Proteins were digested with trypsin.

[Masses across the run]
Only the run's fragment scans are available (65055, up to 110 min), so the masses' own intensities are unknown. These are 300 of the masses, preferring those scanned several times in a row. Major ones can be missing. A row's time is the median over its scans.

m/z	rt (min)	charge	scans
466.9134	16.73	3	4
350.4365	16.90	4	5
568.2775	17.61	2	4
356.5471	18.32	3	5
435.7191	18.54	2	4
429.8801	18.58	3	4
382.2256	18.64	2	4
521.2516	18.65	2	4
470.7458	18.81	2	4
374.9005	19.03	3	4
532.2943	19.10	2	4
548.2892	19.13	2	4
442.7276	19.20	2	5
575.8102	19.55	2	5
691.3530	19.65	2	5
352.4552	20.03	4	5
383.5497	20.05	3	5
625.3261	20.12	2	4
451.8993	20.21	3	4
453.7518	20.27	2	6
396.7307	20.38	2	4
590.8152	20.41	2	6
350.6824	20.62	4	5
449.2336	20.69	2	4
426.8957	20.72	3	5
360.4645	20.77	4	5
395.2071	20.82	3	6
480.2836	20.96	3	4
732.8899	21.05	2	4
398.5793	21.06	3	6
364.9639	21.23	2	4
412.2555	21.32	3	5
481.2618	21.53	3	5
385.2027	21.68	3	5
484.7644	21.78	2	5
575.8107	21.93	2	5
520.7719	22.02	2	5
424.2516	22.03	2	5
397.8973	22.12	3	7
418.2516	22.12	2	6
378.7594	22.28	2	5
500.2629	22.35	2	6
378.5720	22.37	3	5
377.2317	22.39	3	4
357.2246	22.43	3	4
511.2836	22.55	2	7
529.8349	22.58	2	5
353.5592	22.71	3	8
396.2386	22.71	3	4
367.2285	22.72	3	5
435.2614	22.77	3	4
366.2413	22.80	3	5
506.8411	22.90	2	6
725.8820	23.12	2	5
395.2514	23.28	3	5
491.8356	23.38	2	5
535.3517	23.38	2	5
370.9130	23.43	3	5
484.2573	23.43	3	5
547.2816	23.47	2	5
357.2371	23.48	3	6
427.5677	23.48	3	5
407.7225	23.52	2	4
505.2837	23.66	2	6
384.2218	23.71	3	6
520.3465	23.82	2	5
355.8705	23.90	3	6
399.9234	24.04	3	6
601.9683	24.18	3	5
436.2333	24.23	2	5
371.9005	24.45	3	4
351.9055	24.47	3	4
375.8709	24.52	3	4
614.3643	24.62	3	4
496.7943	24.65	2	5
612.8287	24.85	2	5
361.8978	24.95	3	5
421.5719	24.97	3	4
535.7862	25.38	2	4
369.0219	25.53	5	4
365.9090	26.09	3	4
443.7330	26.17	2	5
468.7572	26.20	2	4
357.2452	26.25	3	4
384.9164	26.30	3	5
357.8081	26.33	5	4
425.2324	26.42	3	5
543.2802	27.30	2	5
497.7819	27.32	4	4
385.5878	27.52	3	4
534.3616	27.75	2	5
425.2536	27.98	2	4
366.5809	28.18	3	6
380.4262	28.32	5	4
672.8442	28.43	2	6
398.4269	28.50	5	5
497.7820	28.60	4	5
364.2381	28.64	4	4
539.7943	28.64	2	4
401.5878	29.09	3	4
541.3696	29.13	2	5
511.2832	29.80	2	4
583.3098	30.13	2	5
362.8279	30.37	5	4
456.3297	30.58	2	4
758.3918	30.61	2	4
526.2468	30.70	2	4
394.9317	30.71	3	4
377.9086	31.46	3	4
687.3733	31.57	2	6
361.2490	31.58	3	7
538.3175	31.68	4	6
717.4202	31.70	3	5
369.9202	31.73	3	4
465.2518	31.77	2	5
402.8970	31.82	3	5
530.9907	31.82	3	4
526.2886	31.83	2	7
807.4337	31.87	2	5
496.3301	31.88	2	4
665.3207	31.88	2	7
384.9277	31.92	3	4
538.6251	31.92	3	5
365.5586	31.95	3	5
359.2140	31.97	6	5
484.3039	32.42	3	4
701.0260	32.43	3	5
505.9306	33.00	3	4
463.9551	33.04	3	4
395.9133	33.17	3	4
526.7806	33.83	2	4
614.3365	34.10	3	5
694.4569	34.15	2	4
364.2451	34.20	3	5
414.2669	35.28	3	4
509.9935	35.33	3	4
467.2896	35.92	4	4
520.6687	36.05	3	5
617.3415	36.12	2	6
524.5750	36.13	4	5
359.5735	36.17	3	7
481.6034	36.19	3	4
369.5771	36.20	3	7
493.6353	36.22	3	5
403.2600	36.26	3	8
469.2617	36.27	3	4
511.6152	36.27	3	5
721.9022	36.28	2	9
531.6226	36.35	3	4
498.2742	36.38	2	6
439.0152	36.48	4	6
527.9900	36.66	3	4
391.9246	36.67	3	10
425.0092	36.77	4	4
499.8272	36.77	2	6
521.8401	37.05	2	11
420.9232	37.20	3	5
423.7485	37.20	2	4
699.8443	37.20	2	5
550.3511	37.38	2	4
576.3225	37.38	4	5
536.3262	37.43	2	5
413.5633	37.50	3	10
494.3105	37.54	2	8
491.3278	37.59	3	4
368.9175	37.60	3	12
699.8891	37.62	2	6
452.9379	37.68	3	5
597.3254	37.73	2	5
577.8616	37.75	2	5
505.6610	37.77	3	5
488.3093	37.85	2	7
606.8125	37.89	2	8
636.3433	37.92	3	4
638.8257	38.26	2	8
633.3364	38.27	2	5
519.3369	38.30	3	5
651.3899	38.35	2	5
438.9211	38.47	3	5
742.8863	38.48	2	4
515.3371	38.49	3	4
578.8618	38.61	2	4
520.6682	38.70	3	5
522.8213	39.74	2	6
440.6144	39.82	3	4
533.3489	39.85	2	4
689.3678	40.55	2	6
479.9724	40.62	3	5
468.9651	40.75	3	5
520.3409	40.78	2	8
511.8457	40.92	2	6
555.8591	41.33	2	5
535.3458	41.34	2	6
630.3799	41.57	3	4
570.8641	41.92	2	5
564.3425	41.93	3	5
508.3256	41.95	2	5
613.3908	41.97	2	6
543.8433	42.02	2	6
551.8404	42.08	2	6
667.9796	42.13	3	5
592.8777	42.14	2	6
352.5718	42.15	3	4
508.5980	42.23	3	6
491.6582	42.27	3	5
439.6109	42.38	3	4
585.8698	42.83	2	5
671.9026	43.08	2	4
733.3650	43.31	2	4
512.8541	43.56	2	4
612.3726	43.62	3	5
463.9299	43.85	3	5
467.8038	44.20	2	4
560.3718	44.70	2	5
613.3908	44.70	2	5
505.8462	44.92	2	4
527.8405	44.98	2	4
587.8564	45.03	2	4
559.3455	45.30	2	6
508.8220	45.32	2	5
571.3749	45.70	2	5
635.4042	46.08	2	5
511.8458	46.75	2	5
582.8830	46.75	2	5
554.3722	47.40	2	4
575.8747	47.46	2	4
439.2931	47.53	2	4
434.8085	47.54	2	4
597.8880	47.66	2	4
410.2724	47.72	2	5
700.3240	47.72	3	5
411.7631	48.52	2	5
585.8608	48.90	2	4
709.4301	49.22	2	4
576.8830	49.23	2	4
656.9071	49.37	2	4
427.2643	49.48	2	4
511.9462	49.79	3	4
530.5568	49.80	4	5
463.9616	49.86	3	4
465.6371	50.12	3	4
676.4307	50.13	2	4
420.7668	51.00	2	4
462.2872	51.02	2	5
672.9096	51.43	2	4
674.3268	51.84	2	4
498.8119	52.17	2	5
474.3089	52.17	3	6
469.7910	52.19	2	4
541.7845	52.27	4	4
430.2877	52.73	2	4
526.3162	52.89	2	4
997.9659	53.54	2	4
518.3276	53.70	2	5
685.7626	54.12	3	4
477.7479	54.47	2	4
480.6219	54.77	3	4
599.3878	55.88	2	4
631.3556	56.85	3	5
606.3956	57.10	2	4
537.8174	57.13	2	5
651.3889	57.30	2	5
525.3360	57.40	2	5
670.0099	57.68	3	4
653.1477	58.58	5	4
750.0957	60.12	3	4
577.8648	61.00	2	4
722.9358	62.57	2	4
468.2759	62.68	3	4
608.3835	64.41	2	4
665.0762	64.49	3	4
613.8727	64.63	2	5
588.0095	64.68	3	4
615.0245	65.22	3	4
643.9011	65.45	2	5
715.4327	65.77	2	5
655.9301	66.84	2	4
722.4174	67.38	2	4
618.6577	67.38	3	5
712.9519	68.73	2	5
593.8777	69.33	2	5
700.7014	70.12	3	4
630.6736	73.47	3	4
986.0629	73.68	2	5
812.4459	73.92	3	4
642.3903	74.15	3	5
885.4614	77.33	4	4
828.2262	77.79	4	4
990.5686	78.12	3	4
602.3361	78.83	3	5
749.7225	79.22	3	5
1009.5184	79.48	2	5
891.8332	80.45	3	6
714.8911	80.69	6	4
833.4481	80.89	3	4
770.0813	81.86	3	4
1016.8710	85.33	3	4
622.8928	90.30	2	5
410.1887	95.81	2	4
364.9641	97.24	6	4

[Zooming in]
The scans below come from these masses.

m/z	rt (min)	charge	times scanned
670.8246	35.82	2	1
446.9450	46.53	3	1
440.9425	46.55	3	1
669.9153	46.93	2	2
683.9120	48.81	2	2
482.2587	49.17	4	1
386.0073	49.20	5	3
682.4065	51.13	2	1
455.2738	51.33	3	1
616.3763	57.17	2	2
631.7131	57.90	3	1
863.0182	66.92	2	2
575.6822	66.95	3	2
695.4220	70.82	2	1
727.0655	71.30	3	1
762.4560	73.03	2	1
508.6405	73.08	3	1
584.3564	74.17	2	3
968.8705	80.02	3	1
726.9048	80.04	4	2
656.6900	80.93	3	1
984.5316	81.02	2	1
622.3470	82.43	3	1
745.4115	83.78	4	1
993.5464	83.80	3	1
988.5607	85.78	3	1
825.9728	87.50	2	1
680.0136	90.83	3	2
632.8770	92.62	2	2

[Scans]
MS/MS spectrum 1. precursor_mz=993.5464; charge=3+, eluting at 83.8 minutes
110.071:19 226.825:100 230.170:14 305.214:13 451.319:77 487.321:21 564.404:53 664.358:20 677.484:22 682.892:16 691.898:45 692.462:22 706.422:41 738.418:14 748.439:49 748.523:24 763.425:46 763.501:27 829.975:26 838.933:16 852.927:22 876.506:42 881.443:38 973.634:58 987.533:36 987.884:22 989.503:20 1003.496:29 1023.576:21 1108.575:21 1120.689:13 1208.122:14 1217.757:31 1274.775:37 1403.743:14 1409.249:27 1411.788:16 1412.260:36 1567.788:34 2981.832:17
Labelled peaks:
m/z 110.071: imm H
m/z 305.214: intact tag
m/z 451.319: y(1)
m/z 487.321: y(6)++
m/z 564.404: y(2)
m/z 664.358: b(4)
m/z 692.462: y(3)
m/z 706.422: y(10)++
m/z 763.425: b(5)
m/z 763.501: y(4)
m/z 852.927: b(13)++
m/z 876.506: b(6)
m/z 881.443: b(14)++
m/z 973.634: y(6)
m/z 987.533: p-H2O+++
m/z 1003.496: b(16)++
m/z 1023.576: b(7)
m/z 1108.575: b(18)++
m/z 1208.122: b(20)++
m/z 1217.757: y(8)
m/z 1274.775: y(9)
m/z 1567.788: b(12)
Candidate peptides:
* [TMTpro]-SGQSVIFNESVDHGPFPLAQLK[TMTpro]	99%

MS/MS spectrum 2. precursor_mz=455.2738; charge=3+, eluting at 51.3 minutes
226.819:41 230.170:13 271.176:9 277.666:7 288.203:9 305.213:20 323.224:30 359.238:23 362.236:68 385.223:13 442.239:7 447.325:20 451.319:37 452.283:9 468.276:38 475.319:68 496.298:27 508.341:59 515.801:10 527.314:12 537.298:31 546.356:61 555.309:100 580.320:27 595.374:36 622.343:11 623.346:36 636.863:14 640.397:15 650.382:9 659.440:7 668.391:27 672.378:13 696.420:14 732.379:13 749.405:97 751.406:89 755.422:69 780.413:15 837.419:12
Labelled peaks:
m/z 305.213: intact tag
m/z 451.319: y(1)
m/z 468.276: b(1)
m/z 508.341: y(2)
m/z 527.314: a(2)
m/z 537.298: b(2)-H2O
m/z 555.309: b(2)
m/z 595.374: y(3)
m/z 640.397: a(3)
m/z 650.382: b(3)-H2O
m/z 668.391: b(3)
m/z 696.420: y(4)
Candidate peptides:
* [TMTpro]-YSITSGK[TMTpro]	99%

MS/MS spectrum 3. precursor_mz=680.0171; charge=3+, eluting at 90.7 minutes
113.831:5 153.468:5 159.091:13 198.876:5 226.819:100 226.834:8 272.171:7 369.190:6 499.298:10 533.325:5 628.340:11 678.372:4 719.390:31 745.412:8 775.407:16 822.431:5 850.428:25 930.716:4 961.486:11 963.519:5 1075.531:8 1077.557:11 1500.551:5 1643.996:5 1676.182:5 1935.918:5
Labelled peaks:
m/z 159.091: imm W
m/z 272.171: y(2)
m/z 369.190: y(3)-NH3
m/z 499.298: y(4)
m/z 533.325: b(2)
m/z 628.340: y(5)
m/z 719.390: b(4)
m/z 775.407: y(6)
m/z 822.431: a(5)
m/z 850.428: b(5)
m/z 961.486: y(7)
m/z 963.519: b(6)
m/z 1075.531: y(8)
m/z 1077.557: b(7)
Candidate peptides:
* [TMTpro]-LDEGMLNWFELNPR	99%

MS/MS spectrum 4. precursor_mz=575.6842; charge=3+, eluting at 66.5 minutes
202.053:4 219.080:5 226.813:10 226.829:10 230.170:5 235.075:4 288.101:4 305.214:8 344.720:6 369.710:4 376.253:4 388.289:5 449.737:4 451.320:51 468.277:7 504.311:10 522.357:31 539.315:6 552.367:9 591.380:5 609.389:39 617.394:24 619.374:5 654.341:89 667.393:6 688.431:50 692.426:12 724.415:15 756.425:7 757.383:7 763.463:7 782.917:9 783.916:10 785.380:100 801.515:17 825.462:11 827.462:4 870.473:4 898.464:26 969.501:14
Labelled peaks:
m/z 305.214: intact tag
m/z 376.253: b(1)
m/z 451.320: y(1)
m/z 504.311: b(3)
m/z 552.367: y(2)
m/z 617.394: b(4)
m/z 667.393: y(3)
m/z 688.431: b(5)
m/z 724.415: y(4)
m/z 801.515: b(6)
m/z 825.462: y(5)
Candidate peptides:
* [TMTpro]-AAGIAIVTGDTK[TMTpro]	99%
Likely also present: [TMTpro]-YADMLAM[Oxidation]SAK[TMTpro] [z=3] - y(2) 522.357, b(2) 539.315, y(3) 609.389, b(3) 654.341, y(4) 756.425, b(4) 785.380, y(5) 827.462, b(5) 898.464, b(6) 969.501

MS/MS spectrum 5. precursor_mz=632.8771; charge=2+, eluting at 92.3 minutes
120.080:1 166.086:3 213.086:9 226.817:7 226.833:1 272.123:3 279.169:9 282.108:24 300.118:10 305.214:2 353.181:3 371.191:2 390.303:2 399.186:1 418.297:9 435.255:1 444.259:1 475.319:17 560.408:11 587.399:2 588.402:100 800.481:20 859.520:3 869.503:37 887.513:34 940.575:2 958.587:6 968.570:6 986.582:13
Labelled peaks:
m/z 120.080: imm F
m/z 166.086: y(1)
m/z 213.086: PD internal
m/z 279.169: y(2)
m/z 282.108: PDS-H2O internal
m/z 300.118: PDS internal
m/z 305.214: intact tag
m/z 390.303: a(1)
m/z 399.186: PDSV internal
m/z 418.297: b(1)
m/z 475.319: b(2)
m/z 560.408: a(3)
m/z 588.402: b(3)
m/z 800.481: b(5)
m/z 859.520: a(6)
m/z 869.503: b(6)-H2O
m/z 887.513: b(6)
m/z 958.587: a(7)
m/z 968.570: b(7)-H2O
m/z 986.582: b(7)
Candidate peptides:
* [TMTpro]-LGLPDSVIF	99%

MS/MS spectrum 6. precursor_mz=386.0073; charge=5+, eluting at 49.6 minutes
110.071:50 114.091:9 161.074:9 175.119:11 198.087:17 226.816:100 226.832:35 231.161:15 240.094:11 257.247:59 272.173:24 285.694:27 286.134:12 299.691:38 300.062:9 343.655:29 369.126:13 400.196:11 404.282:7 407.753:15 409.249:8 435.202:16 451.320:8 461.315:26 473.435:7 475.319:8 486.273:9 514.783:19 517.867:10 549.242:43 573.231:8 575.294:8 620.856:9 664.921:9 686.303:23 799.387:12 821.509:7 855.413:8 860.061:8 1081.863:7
Labelled peaks:
m/z 110.071: imm H
m/z 175.119: y(1)
m/z 231.161: b(1)++
m/z 299.691: b(2)++
m/z 343.655: y(5)++
m/z 400.196: y(6)++
m/z 435.202: y(3)
m/z 461.315: b(1)
m/z 486.273: b(5)++
m/z 514.783: b(6)++
m/z 549.242: y(4)
m/z 620.856: b(8)++
m/z 686.303: y(5)
m/z 799.387: y(6)
Candidate peptides:
* [TMTpro]-RHPFEGVLHNMER	99%

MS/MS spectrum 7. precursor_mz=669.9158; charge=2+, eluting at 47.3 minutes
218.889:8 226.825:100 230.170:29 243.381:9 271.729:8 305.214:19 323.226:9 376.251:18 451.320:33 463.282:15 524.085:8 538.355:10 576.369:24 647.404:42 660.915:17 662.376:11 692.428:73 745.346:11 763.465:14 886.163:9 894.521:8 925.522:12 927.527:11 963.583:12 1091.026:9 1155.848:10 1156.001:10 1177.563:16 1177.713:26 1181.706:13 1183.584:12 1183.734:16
Labelled peaks:
m/z 305.214: intact tag
m/z 376.251: b(1)
m/z 451.320: y(1)
m/z 463.282: b(2)
m/z 538.355: y(2)
m/z 576.369: b(3)
m/z 647.404: b(4)
m/z 660.915: p-H2O++
m/z 692.428: y(4)
m/z 763.465: y(5)
m/z 963.583: y(7)
Candidate peptides:
* [TMTpro]-ASLAPGSK[TMTpro]	99%

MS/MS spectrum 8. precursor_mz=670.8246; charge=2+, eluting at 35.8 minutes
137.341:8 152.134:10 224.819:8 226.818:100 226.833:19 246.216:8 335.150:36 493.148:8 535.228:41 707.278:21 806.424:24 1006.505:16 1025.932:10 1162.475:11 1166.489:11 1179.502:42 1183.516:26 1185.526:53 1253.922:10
Labelled peaks:
m/z 335.150: y(2)
m/z 535.228: y(4)
m/z 707.278: y(6)
m/z 806.424: b(5)
m/z 1006.505: b(7)
Candidate peptides:
* [TMTpro]-SLEGDAEC[Carbamidomethyl]R	90%

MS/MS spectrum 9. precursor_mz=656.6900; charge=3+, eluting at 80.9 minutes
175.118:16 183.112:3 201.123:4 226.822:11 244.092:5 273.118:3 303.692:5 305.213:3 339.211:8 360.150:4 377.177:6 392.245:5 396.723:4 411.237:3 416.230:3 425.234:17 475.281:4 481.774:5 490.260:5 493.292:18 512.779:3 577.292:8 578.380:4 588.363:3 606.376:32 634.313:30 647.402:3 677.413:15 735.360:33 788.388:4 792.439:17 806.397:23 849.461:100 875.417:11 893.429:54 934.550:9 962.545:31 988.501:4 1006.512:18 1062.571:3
Labelled peaks:
m/z 175.118: y(1)
m/z 183.112: LS-H2O internal
m/z 201.123: LS internal
m/z 244.092: ADG internal
m/z 273.118: y(2)-NH3
m/z 305.213: intact tag
m/z 360.150: y(3)-NH3
m/z 377.177: y(3)
m/z 392.245: b(1)
m/z 475.281: b(2)-H2O
m/z 490.260: y(4)
m/z 493.292: b(2)
m/z 577.292: y(5)
m/z 578.380: a(3)
m/z 588.363: b(3)-H2O
m/z 606.376: b(3)
m/z 634.313: y(6)
m/z 677.413: b(4)
m/z 735.360: y(7)
m/z 788.388: y(8)-H2O
m/z 792.439: b(5)
m/z 806.397: y(8)
m/z 849.461: b(6)
m/z 875.417: y(9)-H2O
m/z 893.429: y(9)
m/z 934.550: a(7)
m/z 962.545: b(7)
m/z 988.501: y(10)-H2O
m/z 1006.512: y(10)
Candidate peptides:
* [TMTpro]-STLADGLLSATGSLSDR	99%

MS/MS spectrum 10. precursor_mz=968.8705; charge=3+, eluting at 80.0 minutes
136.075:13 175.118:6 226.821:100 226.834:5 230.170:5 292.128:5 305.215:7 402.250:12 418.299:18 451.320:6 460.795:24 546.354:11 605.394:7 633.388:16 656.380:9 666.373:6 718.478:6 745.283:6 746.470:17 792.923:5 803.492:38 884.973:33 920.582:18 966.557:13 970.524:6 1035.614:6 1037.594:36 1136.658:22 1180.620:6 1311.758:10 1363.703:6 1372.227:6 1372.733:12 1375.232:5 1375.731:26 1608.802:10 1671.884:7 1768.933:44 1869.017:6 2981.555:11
Labelled peaks:
m/z 136.075: imm Y
m/z 175.118: y(1)
m/z 292.128: GYA internal
m/z 305.215: intact tag
m/z 418.299: b(1)
m/z 460.795: y(5)++
m/z 546.354: b(2)
m/z 605.394: a(3)
m/z 633.388: b(3)
m/z 656.380: y(8)++
m/z 718.478: a(4)
m/z 746.470: b(4)
m/z 792.923: y(11)++
m/z 803.492: b(5)
m/z 884.973: y(13)++
m/z 920.582: y(5)
m/z 966.557: b(6)
m/z 1035.614: y(6)
m/z 1037.594: b(7)
m/z 1136.658: b(8)
m/z 1311.758: y(8)
m/z 1671.884: y(12)
m/z 1768.933: y(13)
Candidate peptides:
* [TMTpro]-LQSLGYAVPSTGDIYDAELK[TMTpro]R	99%

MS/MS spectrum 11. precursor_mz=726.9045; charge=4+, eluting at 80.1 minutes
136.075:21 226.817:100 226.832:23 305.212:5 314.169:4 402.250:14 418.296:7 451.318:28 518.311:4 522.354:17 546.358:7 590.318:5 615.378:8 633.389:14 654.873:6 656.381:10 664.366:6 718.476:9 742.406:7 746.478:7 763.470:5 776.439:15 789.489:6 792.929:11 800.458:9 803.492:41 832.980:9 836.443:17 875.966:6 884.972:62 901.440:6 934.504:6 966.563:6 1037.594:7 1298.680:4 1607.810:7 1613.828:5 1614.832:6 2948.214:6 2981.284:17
Same neutral mass as scan 10, at another charge and at about the same time. The peaks in common include that scan's b(3), b(4), b(5), b(6), b(7), y(8)++, y(11)++ and y(13)++.
Labelled peaks:
m/z 136.075: imm Y
m/z 305.212: intact tag
m/z 314.169: AEL internal
m/z 418.296: b(1)
m/z 518.311: y(6)++
m/z 546.358: b(2)
m/z 590.318: y(13)+++
m/z 615.378: b(3)-H2O
m/z 633.389: b(3)
m/z 656.381: y(8)++
m/z 718.476: a(4)
m/z 742.406: y(10)++
m/z 746.478: b(4)
m/z 792.929: y(11)++
m/z 803.492: b(5)
m/z 836.443: y(12)++
m/z 875.966: y(13)-H2O++
m/z 884.972: y(13)++
m/z 934.504: y(14)++
m/z 966.563: b(6)
m/z 1037.594: b(7)
Candidate peptides:
* [TMTpro]-LQSLGYAVPSTGDIYDAELK[TMTpro]R	99%

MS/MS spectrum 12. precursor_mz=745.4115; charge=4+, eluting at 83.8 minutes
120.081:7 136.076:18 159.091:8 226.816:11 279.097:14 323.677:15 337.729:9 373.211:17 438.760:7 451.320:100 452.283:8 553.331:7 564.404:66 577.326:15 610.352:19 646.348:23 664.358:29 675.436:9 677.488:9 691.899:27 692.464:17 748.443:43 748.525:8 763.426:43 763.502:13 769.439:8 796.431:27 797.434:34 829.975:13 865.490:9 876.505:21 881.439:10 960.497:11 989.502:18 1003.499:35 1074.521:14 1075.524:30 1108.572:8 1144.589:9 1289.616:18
The same neutral mass as scan 1, in a different charge state and at about the same time. The peaks in common include scan 1's b(6), b(14)++, b(16)++, b(18)++, y(1), y(2), y(3) and y(4).
Labelled peaks:
m/z 120.081: imm F
m/z 451.320: y(1)
m/z 564.404: y(2)
m/z 577.326: b(3)
m/z 646.348: b(4)-H2O
m/z 664.358: b(4)
m/z 675.436: y(3)-NH3
m/z 692.464: y(3)
m/z 763.426: b(5)
m/z 763.502: y(4)
m/z 876.505: b(6)
m/z 881.439: b(14)++
m/z 1003.499: b(16)++
m/z 1108.572: b(18)++
Candidate peptides:
* [TMTpro]-SGQSVIFNESVDHGPFPLAQLK[TMTpro]	90%

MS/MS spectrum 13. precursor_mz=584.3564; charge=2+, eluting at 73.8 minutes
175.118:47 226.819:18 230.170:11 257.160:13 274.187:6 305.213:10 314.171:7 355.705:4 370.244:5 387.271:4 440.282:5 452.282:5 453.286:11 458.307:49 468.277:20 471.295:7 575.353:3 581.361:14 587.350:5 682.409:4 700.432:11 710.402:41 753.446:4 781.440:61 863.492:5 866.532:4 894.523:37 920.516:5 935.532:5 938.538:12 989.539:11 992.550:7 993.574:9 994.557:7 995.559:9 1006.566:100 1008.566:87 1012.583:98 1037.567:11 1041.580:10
Labelled peaks:
m/z 175.118: y(1)
m/z 257.160: y(2)-NH3
m/z 274.187: y(2)
m/z 305.213: intact tag
m/z 314.171: LEA internal
m/z 370.244: y(3)-NH3
m/z 387.271: y(3)
m/z 440.282: a(1)
m/z 458.307: y(4)
m/z 468.277: b(1)
m/z 575.353: p-H2O++
m/z 581.361: b(2)
m/z 587.350: y(5)
m/z 682.409: a(3)
m/z 700.432: y(6)
m/z 710.402: b(3)
m/z 753.446: a(4)
m/z 781.440: b(4)
m/z 866.532: a(5)
m/z 894.523: b(5)
Candidate peptides:
* [TMTpro]-YLEALVR	99%

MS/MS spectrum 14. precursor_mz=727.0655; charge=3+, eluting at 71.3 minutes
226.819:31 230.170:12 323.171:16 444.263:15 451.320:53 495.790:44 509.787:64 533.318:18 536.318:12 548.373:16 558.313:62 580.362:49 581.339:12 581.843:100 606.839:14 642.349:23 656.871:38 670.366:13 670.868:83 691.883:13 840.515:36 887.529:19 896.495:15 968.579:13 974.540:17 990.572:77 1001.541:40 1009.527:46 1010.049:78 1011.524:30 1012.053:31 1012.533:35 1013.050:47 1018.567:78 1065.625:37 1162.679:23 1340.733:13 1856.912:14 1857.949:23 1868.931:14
Labelled peaks:
m/z 642.349: b(6)++
m/z 691.883: b(7)++
m/z 896.495: y(7)
m/z 1011.524: y(8)
m/z 1012.533: y(8) iso1
Candidate peptides:
* [TMTpro]-K[TMTpro]MNADDVVFTFQR	90%
Likely also present: [TMTpro]-RVPETMPPQLFEK[TMTpro] [z=3] - y(1) 451.320, y(2) 580.362, y(4) 840.515, b(5) 887.529, y(5) 968.579, b(6) 1018.567, y(6) 1065.625, y(7) 1162.679, b(9) 1340.733

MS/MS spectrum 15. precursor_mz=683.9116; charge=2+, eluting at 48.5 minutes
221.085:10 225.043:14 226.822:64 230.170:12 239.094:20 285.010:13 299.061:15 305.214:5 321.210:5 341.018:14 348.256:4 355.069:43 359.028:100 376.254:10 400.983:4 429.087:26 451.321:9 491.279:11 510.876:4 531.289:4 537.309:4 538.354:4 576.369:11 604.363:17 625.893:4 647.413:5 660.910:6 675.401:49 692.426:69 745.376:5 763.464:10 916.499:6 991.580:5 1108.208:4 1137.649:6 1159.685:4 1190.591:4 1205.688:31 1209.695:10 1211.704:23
Relative to scan 7, this peptide measures about 27.99 Da heavier. Shared peaks include that scan's b(1), y(1), y(2), y(4) and y(5). Moved by the same mass: that scan's b(2) to 491.279, b(3) to 604.363, b(4) to 675.401, y(7) to 991.580.
Labelled peaks:
m/z 305.214: intact tag
m/z 348.256: a(1)
m/z 376.254: b(1)
m/z 451.321: y(1)
m/z 491.279: b(2)
m/z 538.354: y(2)
m/z 576.369: a(3)
m/z 604.363: b(3)
m/z 675.401: b(4)
m/z 692.426: y(4)
m/z 763.464: y(5)
m/z 916.499: b(7)
m/z 991.580: y(7)
Candidate peptides:
* [TMTpro]-AS[Formyl]LAPGSK[TMTpro]	90%

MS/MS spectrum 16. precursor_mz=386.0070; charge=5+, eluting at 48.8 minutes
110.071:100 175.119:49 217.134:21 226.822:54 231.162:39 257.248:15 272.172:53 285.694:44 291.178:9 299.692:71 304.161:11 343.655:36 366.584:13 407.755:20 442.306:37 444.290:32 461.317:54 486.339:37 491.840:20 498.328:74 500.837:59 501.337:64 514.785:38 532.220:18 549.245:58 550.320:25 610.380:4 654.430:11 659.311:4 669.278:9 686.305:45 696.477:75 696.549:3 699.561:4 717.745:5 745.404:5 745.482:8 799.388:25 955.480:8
The same precursor as scan 6. The peaks in common include that scan's b(1)++, b(2)++, b(6)++, y(1), y(4), y(5), y(5)++ and y(6).
Labelled peaks:
m/z 110.071: imm H
m/z 175.119: y(1)
m/z 231.162: b(1)++
m/z 291.178: b(2)-NH3++
m/z 299.692: b(2)++
m/z 304.161: y(2)
m/z 343.655: y(5)++
m/z 461.317: b(1)
m/z 514.785: b(6)++
m/z 532.220: y(4)-NH3
m/z 549.245: y(4)
m/z 669.278: y(5)-NH3
m/z 686.305: y(5)
m/z 799.388: y(6)
m/z 955.480: y(8)
Candidate peptides:
* [TMTpro]-RHPFEGVLHNMER	99%

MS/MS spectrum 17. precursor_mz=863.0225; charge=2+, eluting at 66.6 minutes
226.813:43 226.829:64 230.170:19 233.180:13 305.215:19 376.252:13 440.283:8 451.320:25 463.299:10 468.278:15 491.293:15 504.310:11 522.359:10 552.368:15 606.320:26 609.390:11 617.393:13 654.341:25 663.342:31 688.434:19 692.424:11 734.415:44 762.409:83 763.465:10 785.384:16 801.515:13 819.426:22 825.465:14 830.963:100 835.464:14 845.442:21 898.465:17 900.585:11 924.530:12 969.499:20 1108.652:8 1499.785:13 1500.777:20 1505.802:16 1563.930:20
The same neutral mass as scan 4, in a different charge state and at about the same time. Recurring here: that scan's b(1), b(3), b(4), b(5), b(6), y(1), y(2) and y(5).
Labelled peaks:
m/z 305.215: intact tag
m/z 376.252: b(1)
m/z 451.320: y(1)
m/z 504.310: b(3)
m/z 552.368: y(2)
m/z 617.393: b(4)
m/z 688.434: b(5)
m/z 801.515: b(6)
m/z 825.465: y(5)
m/z 900.585: b(7)
m/z 924.530: y(6)
m/z 1108.652: y(8)
Candidate peptides:
* [TMTpro]-AAGIAIVTGDTK[TMTpro]	99%
Likely also present: [TMTpro]-YADMLAM[Oxidation]SAK[TMTpro] [z=2] - y(2) 522.359, y(3) 609.390, b(3) 654.341, b(4) 785.384, b(5) 898.465, b(6) 969.499

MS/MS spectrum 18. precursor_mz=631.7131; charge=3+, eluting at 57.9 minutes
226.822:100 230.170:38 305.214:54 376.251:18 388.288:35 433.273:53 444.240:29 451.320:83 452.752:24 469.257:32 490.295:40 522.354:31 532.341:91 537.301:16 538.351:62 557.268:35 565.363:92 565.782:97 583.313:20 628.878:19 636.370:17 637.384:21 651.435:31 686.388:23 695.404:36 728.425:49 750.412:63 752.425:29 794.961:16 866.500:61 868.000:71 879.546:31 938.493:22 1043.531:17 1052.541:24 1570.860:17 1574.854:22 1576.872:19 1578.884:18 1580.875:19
Labelled peaks:
m/z 305.214: intact tag
m/z 451.320: y(1)
m/z 522.354: y(2)
m/z 628.878: b(6)++
m/z 637.384: y(3)
m/z 686.388: b(7)++
m/z 938.493: y(6)-H2O
m/z 1043.531: y(7)
Candidate peptides:
* [TMTpro]-K[TMTpro]LSGFDDAK[TMTpro]	99%

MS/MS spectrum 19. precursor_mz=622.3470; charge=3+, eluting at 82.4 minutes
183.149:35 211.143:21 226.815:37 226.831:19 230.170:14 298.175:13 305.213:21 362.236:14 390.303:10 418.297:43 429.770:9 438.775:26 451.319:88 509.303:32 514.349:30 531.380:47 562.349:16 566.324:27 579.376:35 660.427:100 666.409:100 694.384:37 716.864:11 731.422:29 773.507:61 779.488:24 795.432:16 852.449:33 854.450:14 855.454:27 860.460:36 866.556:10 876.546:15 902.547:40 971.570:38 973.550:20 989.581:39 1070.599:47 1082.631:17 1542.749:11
Labelled peaks:
m/z 305.213: intact tag
m/z 362.236: b(1)
m/z 509.303: b(2)
m/z 566.324: b(3)
m/z 694.384: b(4)
m/z 731.422: y(6)
m/z 795.432: b(5)
m/z 860.460: y(7)
m/z 973.550: y(8)
m/z 1070.599: y(9)
Candidate peptides:
* [TMTpro]-GFGQTPLEAC[Carbamidomethyl]LLVR	99%
Likely also present: [TMTpro]-LIELESPLSQK[TMTpro] [z=3] - y(1) 451.319, b(2) 531.380, y(2) 579.376, b(3) 660.427, y(3) 666.409, b(4) 773.507, y(4) 779.488, y(5) 876.546, b(5) 902.547, b(6) 989.581

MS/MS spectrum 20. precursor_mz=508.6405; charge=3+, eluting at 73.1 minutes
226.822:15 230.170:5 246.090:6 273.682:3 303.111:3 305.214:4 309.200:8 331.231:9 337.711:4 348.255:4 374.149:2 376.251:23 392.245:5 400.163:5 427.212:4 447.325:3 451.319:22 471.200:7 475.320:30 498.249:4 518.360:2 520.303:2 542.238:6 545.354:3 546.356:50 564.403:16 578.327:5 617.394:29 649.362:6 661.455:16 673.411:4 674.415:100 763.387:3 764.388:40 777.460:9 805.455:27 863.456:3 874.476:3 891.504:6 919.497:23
Labelled peaks:
m/z 305.214: intact tag
m/z 331.231: y(3)++
m/z 392.245: b(1)
m/z 451.319: y(1)
m/z 564.403: y(2)
m/z 578.327: b(2)
m/z 649.362: b(3)
m/z 661.455: y(3)
m/z 764.388: b(4)
m/z 863.456: b(5)
Candidate peptides:
* [TMTpro]-SWADVPLK[TMTpro]	99%

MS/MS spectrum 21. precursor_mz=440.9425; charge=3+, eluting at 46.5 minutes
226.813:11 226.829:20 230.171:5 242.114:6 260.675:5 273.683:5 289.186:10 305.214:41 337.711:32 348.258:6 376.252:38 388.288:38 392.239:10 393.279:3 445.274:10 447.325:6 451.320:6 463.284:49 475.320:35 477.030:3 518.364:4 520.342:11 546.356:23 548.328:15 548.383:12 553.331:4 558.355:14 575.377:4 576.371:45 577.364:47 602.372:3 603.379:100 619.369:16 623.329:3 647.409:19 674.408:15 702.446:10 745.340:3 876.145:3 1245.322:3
Relative to scan 7, this peptide measures about 18.01 Da lighter. The peaks in common include scan 7's b(1), b(2), b(3), b(4) and y(1). Shifted by that mass: that scan's y(2) to 520.342.
Labelled peaks:
m/z 260.675: y(2)++
m/z 289.186: y(3)++
m/z 305.214: intact tag
m/z 337.711: y(4)++
m/z 348.258: a(1)
m/z 376.252: b(1)
m/z 445.274: b(2)-H2O
m/z 451.320: y(1)
m/z 463.284: b(2)
m/z 520.342: y(2)
m/z 558.355: b(3)-H2O
m/z 576.371: b(3)
m/z 577.364: y(3)
m/z 647.409: b(4)
Candidate peptides:
* [TMTpro]-ASLAPGS[Dehydrated]K[TMTpro]	90%

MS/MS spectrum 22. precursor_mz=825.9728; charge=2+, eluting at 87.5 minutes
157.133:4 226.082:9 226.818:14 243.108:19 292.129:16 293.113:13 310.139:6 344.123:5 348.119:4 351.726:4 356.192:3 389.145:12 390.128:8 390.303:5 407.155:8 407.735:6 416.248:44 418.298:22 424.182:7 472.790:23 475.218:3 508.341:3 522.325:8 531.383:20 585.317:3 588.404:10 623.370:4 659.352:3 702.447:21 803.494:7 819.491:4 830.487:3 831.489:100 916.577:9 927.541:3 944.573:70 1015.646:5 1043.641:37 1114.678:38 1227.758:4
Labelled peaks:
m/z 243.108: NQ internal
m/z 292.129: y(2)-H2O
m/z 293.113: y(2)-NH3
m/z 310.139: y(2)
m/z 356.192: INQ internal
m/z 390.303: a(1)
m/z 407.155: y(3)-NH3
m/z 418.298: b(1)
m/z 424.182: y(3)
m/z 531.383: b(2)
m/z 588.404: b(3)
m/z 702.447: b(4)
m/z 803.494: a(5)
m/z 831.489: b(5)
m/z 916.577: a(6)
m/z 927.541: b(6)-NH3
m/z 944.573: b(6)
m/z 1015.646: a(7)
m/z 1043.641: b(7)
m/z 1114.678: b(8)
m/z 1227.758: b(9)
Candidate peptides:
* [TMTpro]-LLGNELVAINQY	99%

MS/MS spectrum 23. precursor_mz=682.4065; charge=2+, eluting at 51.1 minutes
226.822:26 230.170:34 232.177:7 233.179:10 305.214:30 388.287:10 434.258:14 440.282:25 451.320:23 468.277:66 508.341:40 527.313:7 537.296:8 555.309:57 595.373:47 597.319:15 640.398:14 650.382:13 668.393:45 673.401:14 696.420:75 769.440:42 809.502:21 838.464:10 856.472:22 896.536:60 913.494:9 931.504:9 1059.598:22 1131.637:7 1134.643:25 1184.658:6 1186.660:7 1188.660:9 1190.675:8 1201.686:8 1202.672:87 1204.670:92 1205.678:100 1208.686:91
Same neutral mass as scan 2, in a different charge state and at about the same time. Recurring here: that scan's b(1), b(2), b(3), y(1), y(2), y(3) and y(4).
Labelled peaks:
m/z 305.214: intact tag
m/z 440.282: a(1)
m/z 451.320: y(1)
m/z 468.277: b(1)
m/z 508.341: y(2)
m/z 527.313: a(2)
m/z 537.296: b(2)-H2O
m/z 555.309: b(2)
m/z 595.373: y(3)
m/z 640.398: a(3)
m/z 650.382: b(3)-H2O
m/z 668.393: b(3)
m/z 673.401: p-H2O++
m/z 696.420: y(4)
m/z 769.440: b(4)
m/z 809.502: y(5)
m/z 838.464: b(5)-H2O
m/z 856.472: b(5)
m/z 896.536: y(6)
m/z 913.494: b(6)
Candidate peptides:
* [TMTpro]-YSITSGK[TMTpro]	99%

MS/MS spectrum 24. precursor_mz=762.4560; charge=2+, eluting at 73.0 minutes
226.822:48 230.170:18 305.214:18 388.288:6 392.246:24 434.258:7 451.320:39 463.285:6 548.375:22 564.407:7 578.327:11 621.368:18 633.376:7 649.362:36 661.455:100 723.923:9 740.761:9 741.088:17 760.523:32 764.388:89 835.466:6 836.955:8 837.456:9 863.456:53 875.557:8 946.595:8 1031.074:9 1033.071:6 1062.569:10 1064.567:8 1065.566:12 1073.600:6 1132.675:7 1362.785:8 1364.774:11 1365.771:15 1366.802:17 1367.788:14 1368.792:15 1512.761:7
The same neutral mass as scan 20, at another charge and at about the same time. Recurring here: that scan's b(1), b(2), b(3), b(4), b(5), y(1), y(2) and y(3).
Labelled peaks:
m/z 305.214: intact tag
m/z 392.246: b(1)
m/z 451.320: y(1)
m/z 564.407: y(2)
m/z 578.327: b(2)
m/z 621.368: a(3)
m/z 649.362: b(3)
m/z 661.455: y(3)
m/z 760.523: y(4)
m/z 764.388: b(4)
m/z 835.466: a(5)
m/z 863.456: b(5)
m/z 875.557: y(5)
m/z 946.595: y(6)
m/z 1073.600: b(7)
m/z 1132.675: y(7)
Candidate peptides:
* [TMTpro]-SWADVPLK[TMTpro]	99%

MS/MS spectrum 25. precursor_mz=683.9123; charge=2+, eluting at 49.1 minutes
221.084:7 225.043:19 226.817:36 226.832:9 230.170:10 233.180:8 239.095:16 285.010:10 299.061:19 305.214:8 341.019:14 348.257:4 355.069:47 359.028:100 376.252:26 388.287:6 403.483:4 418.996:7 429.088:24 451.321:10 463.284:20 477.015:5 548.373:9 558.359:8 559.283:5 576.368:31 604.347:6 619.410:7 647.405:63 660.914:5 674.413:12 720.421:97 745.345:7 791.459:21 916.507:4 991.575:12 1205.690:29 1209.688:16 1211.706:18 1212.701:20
The same precursor as scan 15. A modification may sit on another residue here, which would move the fragments between the two sites. The peaks in common include scan 15's b(1), b(7), y(1) and y(7).
Labelled peaks:
m/z 305.214: intact tag
m/z 348.257: a(1)
m/z 376.252: b(1)
m/z 451.321: y(1)
m/z 463.284: b(2)
m/z 548.373: a(3)
m/z 558.359: b(3)-H2O
m/z 576.368: b(3)
m/z 619.410: a(4)
m/z 647.405: b(4)
m/z 720.421: y(4)
m/z 791.459: y(5)
m/z 916.507: b(7)
m/z 991.575: y(7)
Candidate peptides:
* [TMTpro]-ASLAPGS[Formyl]K[TMTpro]	85%

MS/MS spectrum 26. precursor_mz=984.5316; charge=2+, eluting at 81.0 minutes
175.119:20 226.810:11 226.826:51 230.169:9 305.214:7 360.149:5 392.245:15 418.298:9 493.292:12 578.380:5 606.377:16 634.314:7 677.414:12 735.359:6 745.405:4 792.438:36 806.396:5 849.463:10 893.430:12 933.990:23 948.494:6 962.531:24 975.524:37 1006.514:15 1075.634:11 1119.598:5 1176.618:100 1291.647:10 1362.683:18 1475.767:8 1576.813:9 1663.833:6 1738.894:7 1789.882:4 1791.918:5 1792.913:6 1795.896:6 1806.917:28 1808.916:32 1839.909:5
The same neutral mass as scan 9, at another charge and at about the same time. Shared peaks include that scan's b(5), b(6), y(1), y(6), y(7), y(8), y(9) and y(10).
Labelled peaks:
m/z 175.119: y(1)
m/z 305.214: intact tag
m/z 360.149: y(3)-NH3
m/z 392.245: b(1)
m/z 493.292: b(2)
m/z 578.380: a(3)
m/z 606.377: b(3)
m/z 634.314: y(6)
m/z 677.414: b(4)
m/z 735.359: y(7)
m/z 792.438: b(5)
m/z 806.396: y(8)
m/z 849.463: b(6)
m/z 893.430: y(9)
m/z 975.524: p-H2O++
m/z 1006.514: y(10)
m/z 1075.634: b(8)
m/z 1119.598: y(11)
m/z 1176.618: y(12)
m/z 1291.647: y(13)
m/z 1362.683: y(14)
m/z 1475.767: y(15)
m/z 1576.813: y(16)
Candidate peptides:
* [TMTpro]-STLADGLLSATGSLSDR	99%

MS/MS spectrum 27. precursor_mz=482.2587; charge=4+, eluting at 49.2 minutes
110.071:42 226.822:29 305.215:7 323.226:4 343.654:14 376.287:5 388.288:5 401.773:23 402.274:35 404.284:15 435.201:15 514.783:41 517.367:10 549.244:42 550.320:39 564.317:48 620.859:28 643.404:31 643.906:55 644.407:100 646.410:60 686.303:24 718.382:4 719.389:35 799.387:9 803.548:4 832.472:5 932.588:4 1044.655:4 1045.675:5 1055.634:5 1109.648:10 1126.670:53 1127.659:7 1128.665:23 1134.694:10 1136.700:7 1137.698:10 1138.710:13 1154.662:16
Same neutral mass as scan 6, at another charge and at about the same time. The peaks in common include scan 6's b(6)++, b(8)++, y(3), y(4), y(5), y(5)++ and y(6).
Labelled peaks:
m/z 110.071: imm H
m/z 305.215: intact tag
m/z 343.654: y(5)++
m/z 435.201: y(3)
m/z 514.783: b(6)++
m/z 549.244: y(4)
m/z 564.317: b(7)++
m/z 620.859: b(8)++
m/z 686.303: y(5)
m/z 799.387: y(6)
Candidate peptides:
* [TMTpro]-RHPFEGVLHNMER	90%

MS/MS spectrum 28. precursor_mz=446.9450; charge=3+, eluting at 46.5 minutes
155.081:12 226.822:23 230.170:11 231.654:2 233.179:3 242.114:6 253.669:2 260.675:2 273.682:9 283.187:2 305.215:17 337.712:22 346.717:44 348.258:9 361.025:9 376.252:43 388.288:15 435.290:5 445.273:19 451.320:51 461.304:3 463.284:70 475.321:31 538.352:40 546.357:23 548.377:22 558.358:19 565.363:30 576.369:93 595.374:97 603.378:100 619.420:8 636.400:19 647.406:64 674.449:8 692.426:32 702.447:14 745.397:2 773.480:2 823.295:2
The same neutral mass as scan 7, in a different charge state. Shared peaks include scan 7's b(1), b(2), b(3), b(4), y(1), y(2) and y(4).
Labelled peaks:
m/z 155.081: PG internal
m/z 242.114: PGS internal
m/z 260.675: y(2)-H2O++
m/z 305.215: intact tag
m/z 337.712: y(4)-H2O++
m/z 346.717: y(4)++
m/z 348.258: a(1)
m/z 376.252: b(1)
m/z 435.290: a(2)
m/z 445.273: b(2)-H2O
m/z 451.320: y(1)
m/z 463.284: b(2)
m/z 538.352: y(2)
m/z 548.377: a(3)
m/z 558.358: b(3)-H2O
m/z 576.369: b(3)
m/z 595.374: y(3)
m/z 647.406: b(4)
m/z 692.426: y(4)
Candidate peptides:
* [TMTpro]-ASLAPGSK[TMTpro]	99%

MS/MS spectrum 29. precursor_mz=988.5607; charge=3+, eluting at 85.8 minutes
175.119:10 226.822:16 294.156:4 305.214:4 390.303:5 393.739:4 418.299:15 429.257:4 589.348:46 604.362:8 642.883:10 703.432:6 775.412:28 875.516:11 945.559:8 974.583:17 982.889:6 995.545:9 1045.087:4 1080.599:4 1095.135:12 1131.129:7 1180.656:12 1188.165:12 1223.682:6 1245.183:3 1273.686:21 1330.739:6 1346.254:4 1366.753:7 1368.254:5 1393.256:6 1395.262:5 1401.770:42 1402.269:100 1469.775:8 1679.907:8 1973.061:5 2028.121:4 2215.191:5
Labelled peaks:
m/z 175.119: y(1)
m/z 305.214: intact tag
m/z 390.303: a(1)
m/z 418.299: b(1)
m/z 589.348: y(5)
m/z 604.362: b(3)
m/z 642.883: b(10)++
m/z 703.432: b(4)
m/z 775.412: y(7)
m/z 875.516: b(6)
m/z 945.559: b(16)++
m/z 974.583: b(7)
m/z 982.889: p-NH3+++
m/z 995.545: y(19)++
m/z 1045.087: y(20)++
m/z 1080.599: y(21)++
m/z 1095.135: b(19)++
m/z 1131.129: y(22)++
m/z 1180.656: y(23)++
m/z 1188.165: b(21)++
m/z 1223.682: b(22)++
m/z 1245.183: y(24)++
m/z 1273.686: y(25)++
m/z 1469.775: y(14)
m/z 1679.907: y(16)
m/z 1973.061: y(19)-NH3
Candidate peptides:
* [TMTpro]-LGEVTAVPGRPIPVAQLADADALMVR	99%

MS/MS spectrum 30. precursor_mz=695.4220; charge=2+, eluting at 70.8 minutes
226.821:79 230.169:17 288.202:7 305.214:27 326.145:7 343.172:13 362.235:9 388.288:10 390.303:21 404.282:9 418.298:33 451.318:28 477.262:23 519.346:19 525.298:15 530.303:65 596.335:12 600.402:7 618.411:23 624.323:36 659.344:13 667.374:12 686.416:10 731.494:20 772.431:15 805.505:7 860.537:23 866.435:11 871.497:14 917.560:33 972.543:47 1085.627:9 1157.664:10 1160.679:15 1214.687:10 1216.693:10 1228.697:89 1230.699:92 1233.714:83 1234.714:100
Labelled peaks:
m/z 305.214: intact tag
m/z 343.172: y(3)-NH3
m/z 390.303: a(1)
m/z 418.298: b(1)
m/z 519.346: b(2)
m/z 530.303: y(5)
m/z 600.402: b(3)-H2O
m/z 618.411: b(3)
m/z 659.344: y(6)
m/z 686.416: p-H2O++
m/z 731.494: b(4)
m/z 772.431: y(7)
m/z 860.537: b(5)
m/z 871.497: y(8)
m/z 917.560: b(6)
m/z 972.543: y(9)
Candidate peptides:
* [TMTpro]-LTVIEGINAR	99%

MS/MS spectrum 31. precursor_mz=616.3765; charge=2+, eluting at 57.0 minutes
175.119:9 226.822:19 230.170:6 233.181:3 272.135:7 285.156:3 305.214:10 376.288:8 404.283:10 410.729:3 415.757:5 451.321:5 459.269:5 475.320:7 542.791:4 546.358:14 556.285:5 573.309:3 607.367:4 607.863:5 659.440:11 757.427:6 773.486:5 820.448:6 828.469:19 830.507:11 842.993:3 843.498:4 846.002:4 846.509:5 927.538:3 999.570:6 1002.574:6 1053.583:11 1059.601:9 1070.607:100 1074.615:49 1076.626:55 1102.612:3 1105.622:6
Labelled peaks:
m/z 175.119: y(1)
m/z 272.135: y(2)-NH3
m/z 285.156: LNG internal
m/z 305.214: intact tag
m/z 376.288: a(1)
m/z 404.283: b(1)
m/z 459.269: y(4)
m/z 475.320: b(2)
m/z 546.358: b(3)
m/z 556.285: y(5)-NH3
m/z 573.309: y(5)
m/z 607.367: p-H2O++
m/z 607.863: p-NH3++
m/z 659.440: b(4)
m/z 757.427: y(7)
m/z 773.486: b(5)
m/z 828.469: y(8)
m/z 830.507: b(6)
Candidate peptides:
* [TMTpro]-VAALNGLNR	99%

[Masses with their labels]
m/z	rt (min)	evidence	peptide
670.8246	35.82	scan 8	[TMTpro]-SLEGDAEC[Carbamidomethyl]R
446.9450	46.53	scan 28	[TMTpro]-ASLAPGSK[TMTpro]
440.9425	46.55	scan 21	[TMTpro]-ASLAPGS[Dehydrated]K[TMTpro]
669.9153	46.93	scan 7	[TMTpro]-ASLAPGSK[TMTpro]
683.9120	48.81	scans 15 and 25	[TMTpro]-AS[Formyl]LAPGSK[TMTpro]
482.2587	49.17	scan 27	[TMTpro]-RHPFEGVLHNMER
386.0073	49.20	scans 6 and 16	[TMTpro]-RHPFEGVLHNMER
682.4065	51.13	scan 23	[TMTpro]-YSITSGK[TMTpro]
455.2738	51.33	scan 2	[TMTpro]-YSITSGK[TMTpro]
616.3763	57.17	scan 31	[TMTpro]-VAALNGLNR
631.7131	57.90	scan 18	[TMTpro]-K[TMTpro]LSGFDDAK[TMTpro]
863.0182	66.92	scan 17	[TMTpro]-AAGIAIVTGDTK[TMTpro]
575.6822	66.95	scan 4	[TMTpro]-AAGIAIVTGDTK[TMTpro]
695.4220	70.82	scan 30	[TMTpro]-LTVIEGINAR
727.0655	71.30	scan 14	[TMTpro]-K[TMTpro]MNADDVVFTFQR
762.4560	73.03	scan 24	[TMTpro]-SWADVPLK[TMTpro]
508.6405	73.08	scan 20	[TMTpro]-SWADVPLK[TMTpro]
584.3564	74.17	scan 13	[TMTpro]-YLEALVR
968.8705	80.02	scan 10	[TMTpro]-LQSLGYAVPSTGDIYDAELK[TMTpro]R
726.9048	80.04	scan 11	[TMTpro]-LQSLGYAVPSTGDIYDAELK[TMTpro]R
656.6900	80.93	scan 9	[TMTpro]-STLADGLLSATGSLSDR
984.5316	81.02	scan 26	[TMTpro]-STLADGLLSATGSLSDR
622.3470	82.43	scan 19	[TMTpro]-GFGQTPLEAC[Carbamidomethyl]LLVR
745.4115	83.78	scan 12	[TMTpro]-SGQSVIFNESVDHGPFPLAQLK[TMTpro]
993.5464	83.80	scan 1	[TMTpro]-SGQSVIFNESVDHGPFPLAQLK[TMTpro]
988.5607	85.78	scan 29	[TMTpro]-LGEVTAVPGRPIPVAQLADADALMVR
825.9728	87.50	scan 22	[TMTpro]-LLGNELVAINQY
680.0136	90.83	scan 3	[TMTpro]-LDEGMLNWFELNPR
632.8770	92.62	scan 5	[TMTpro]-LGLPDSVIF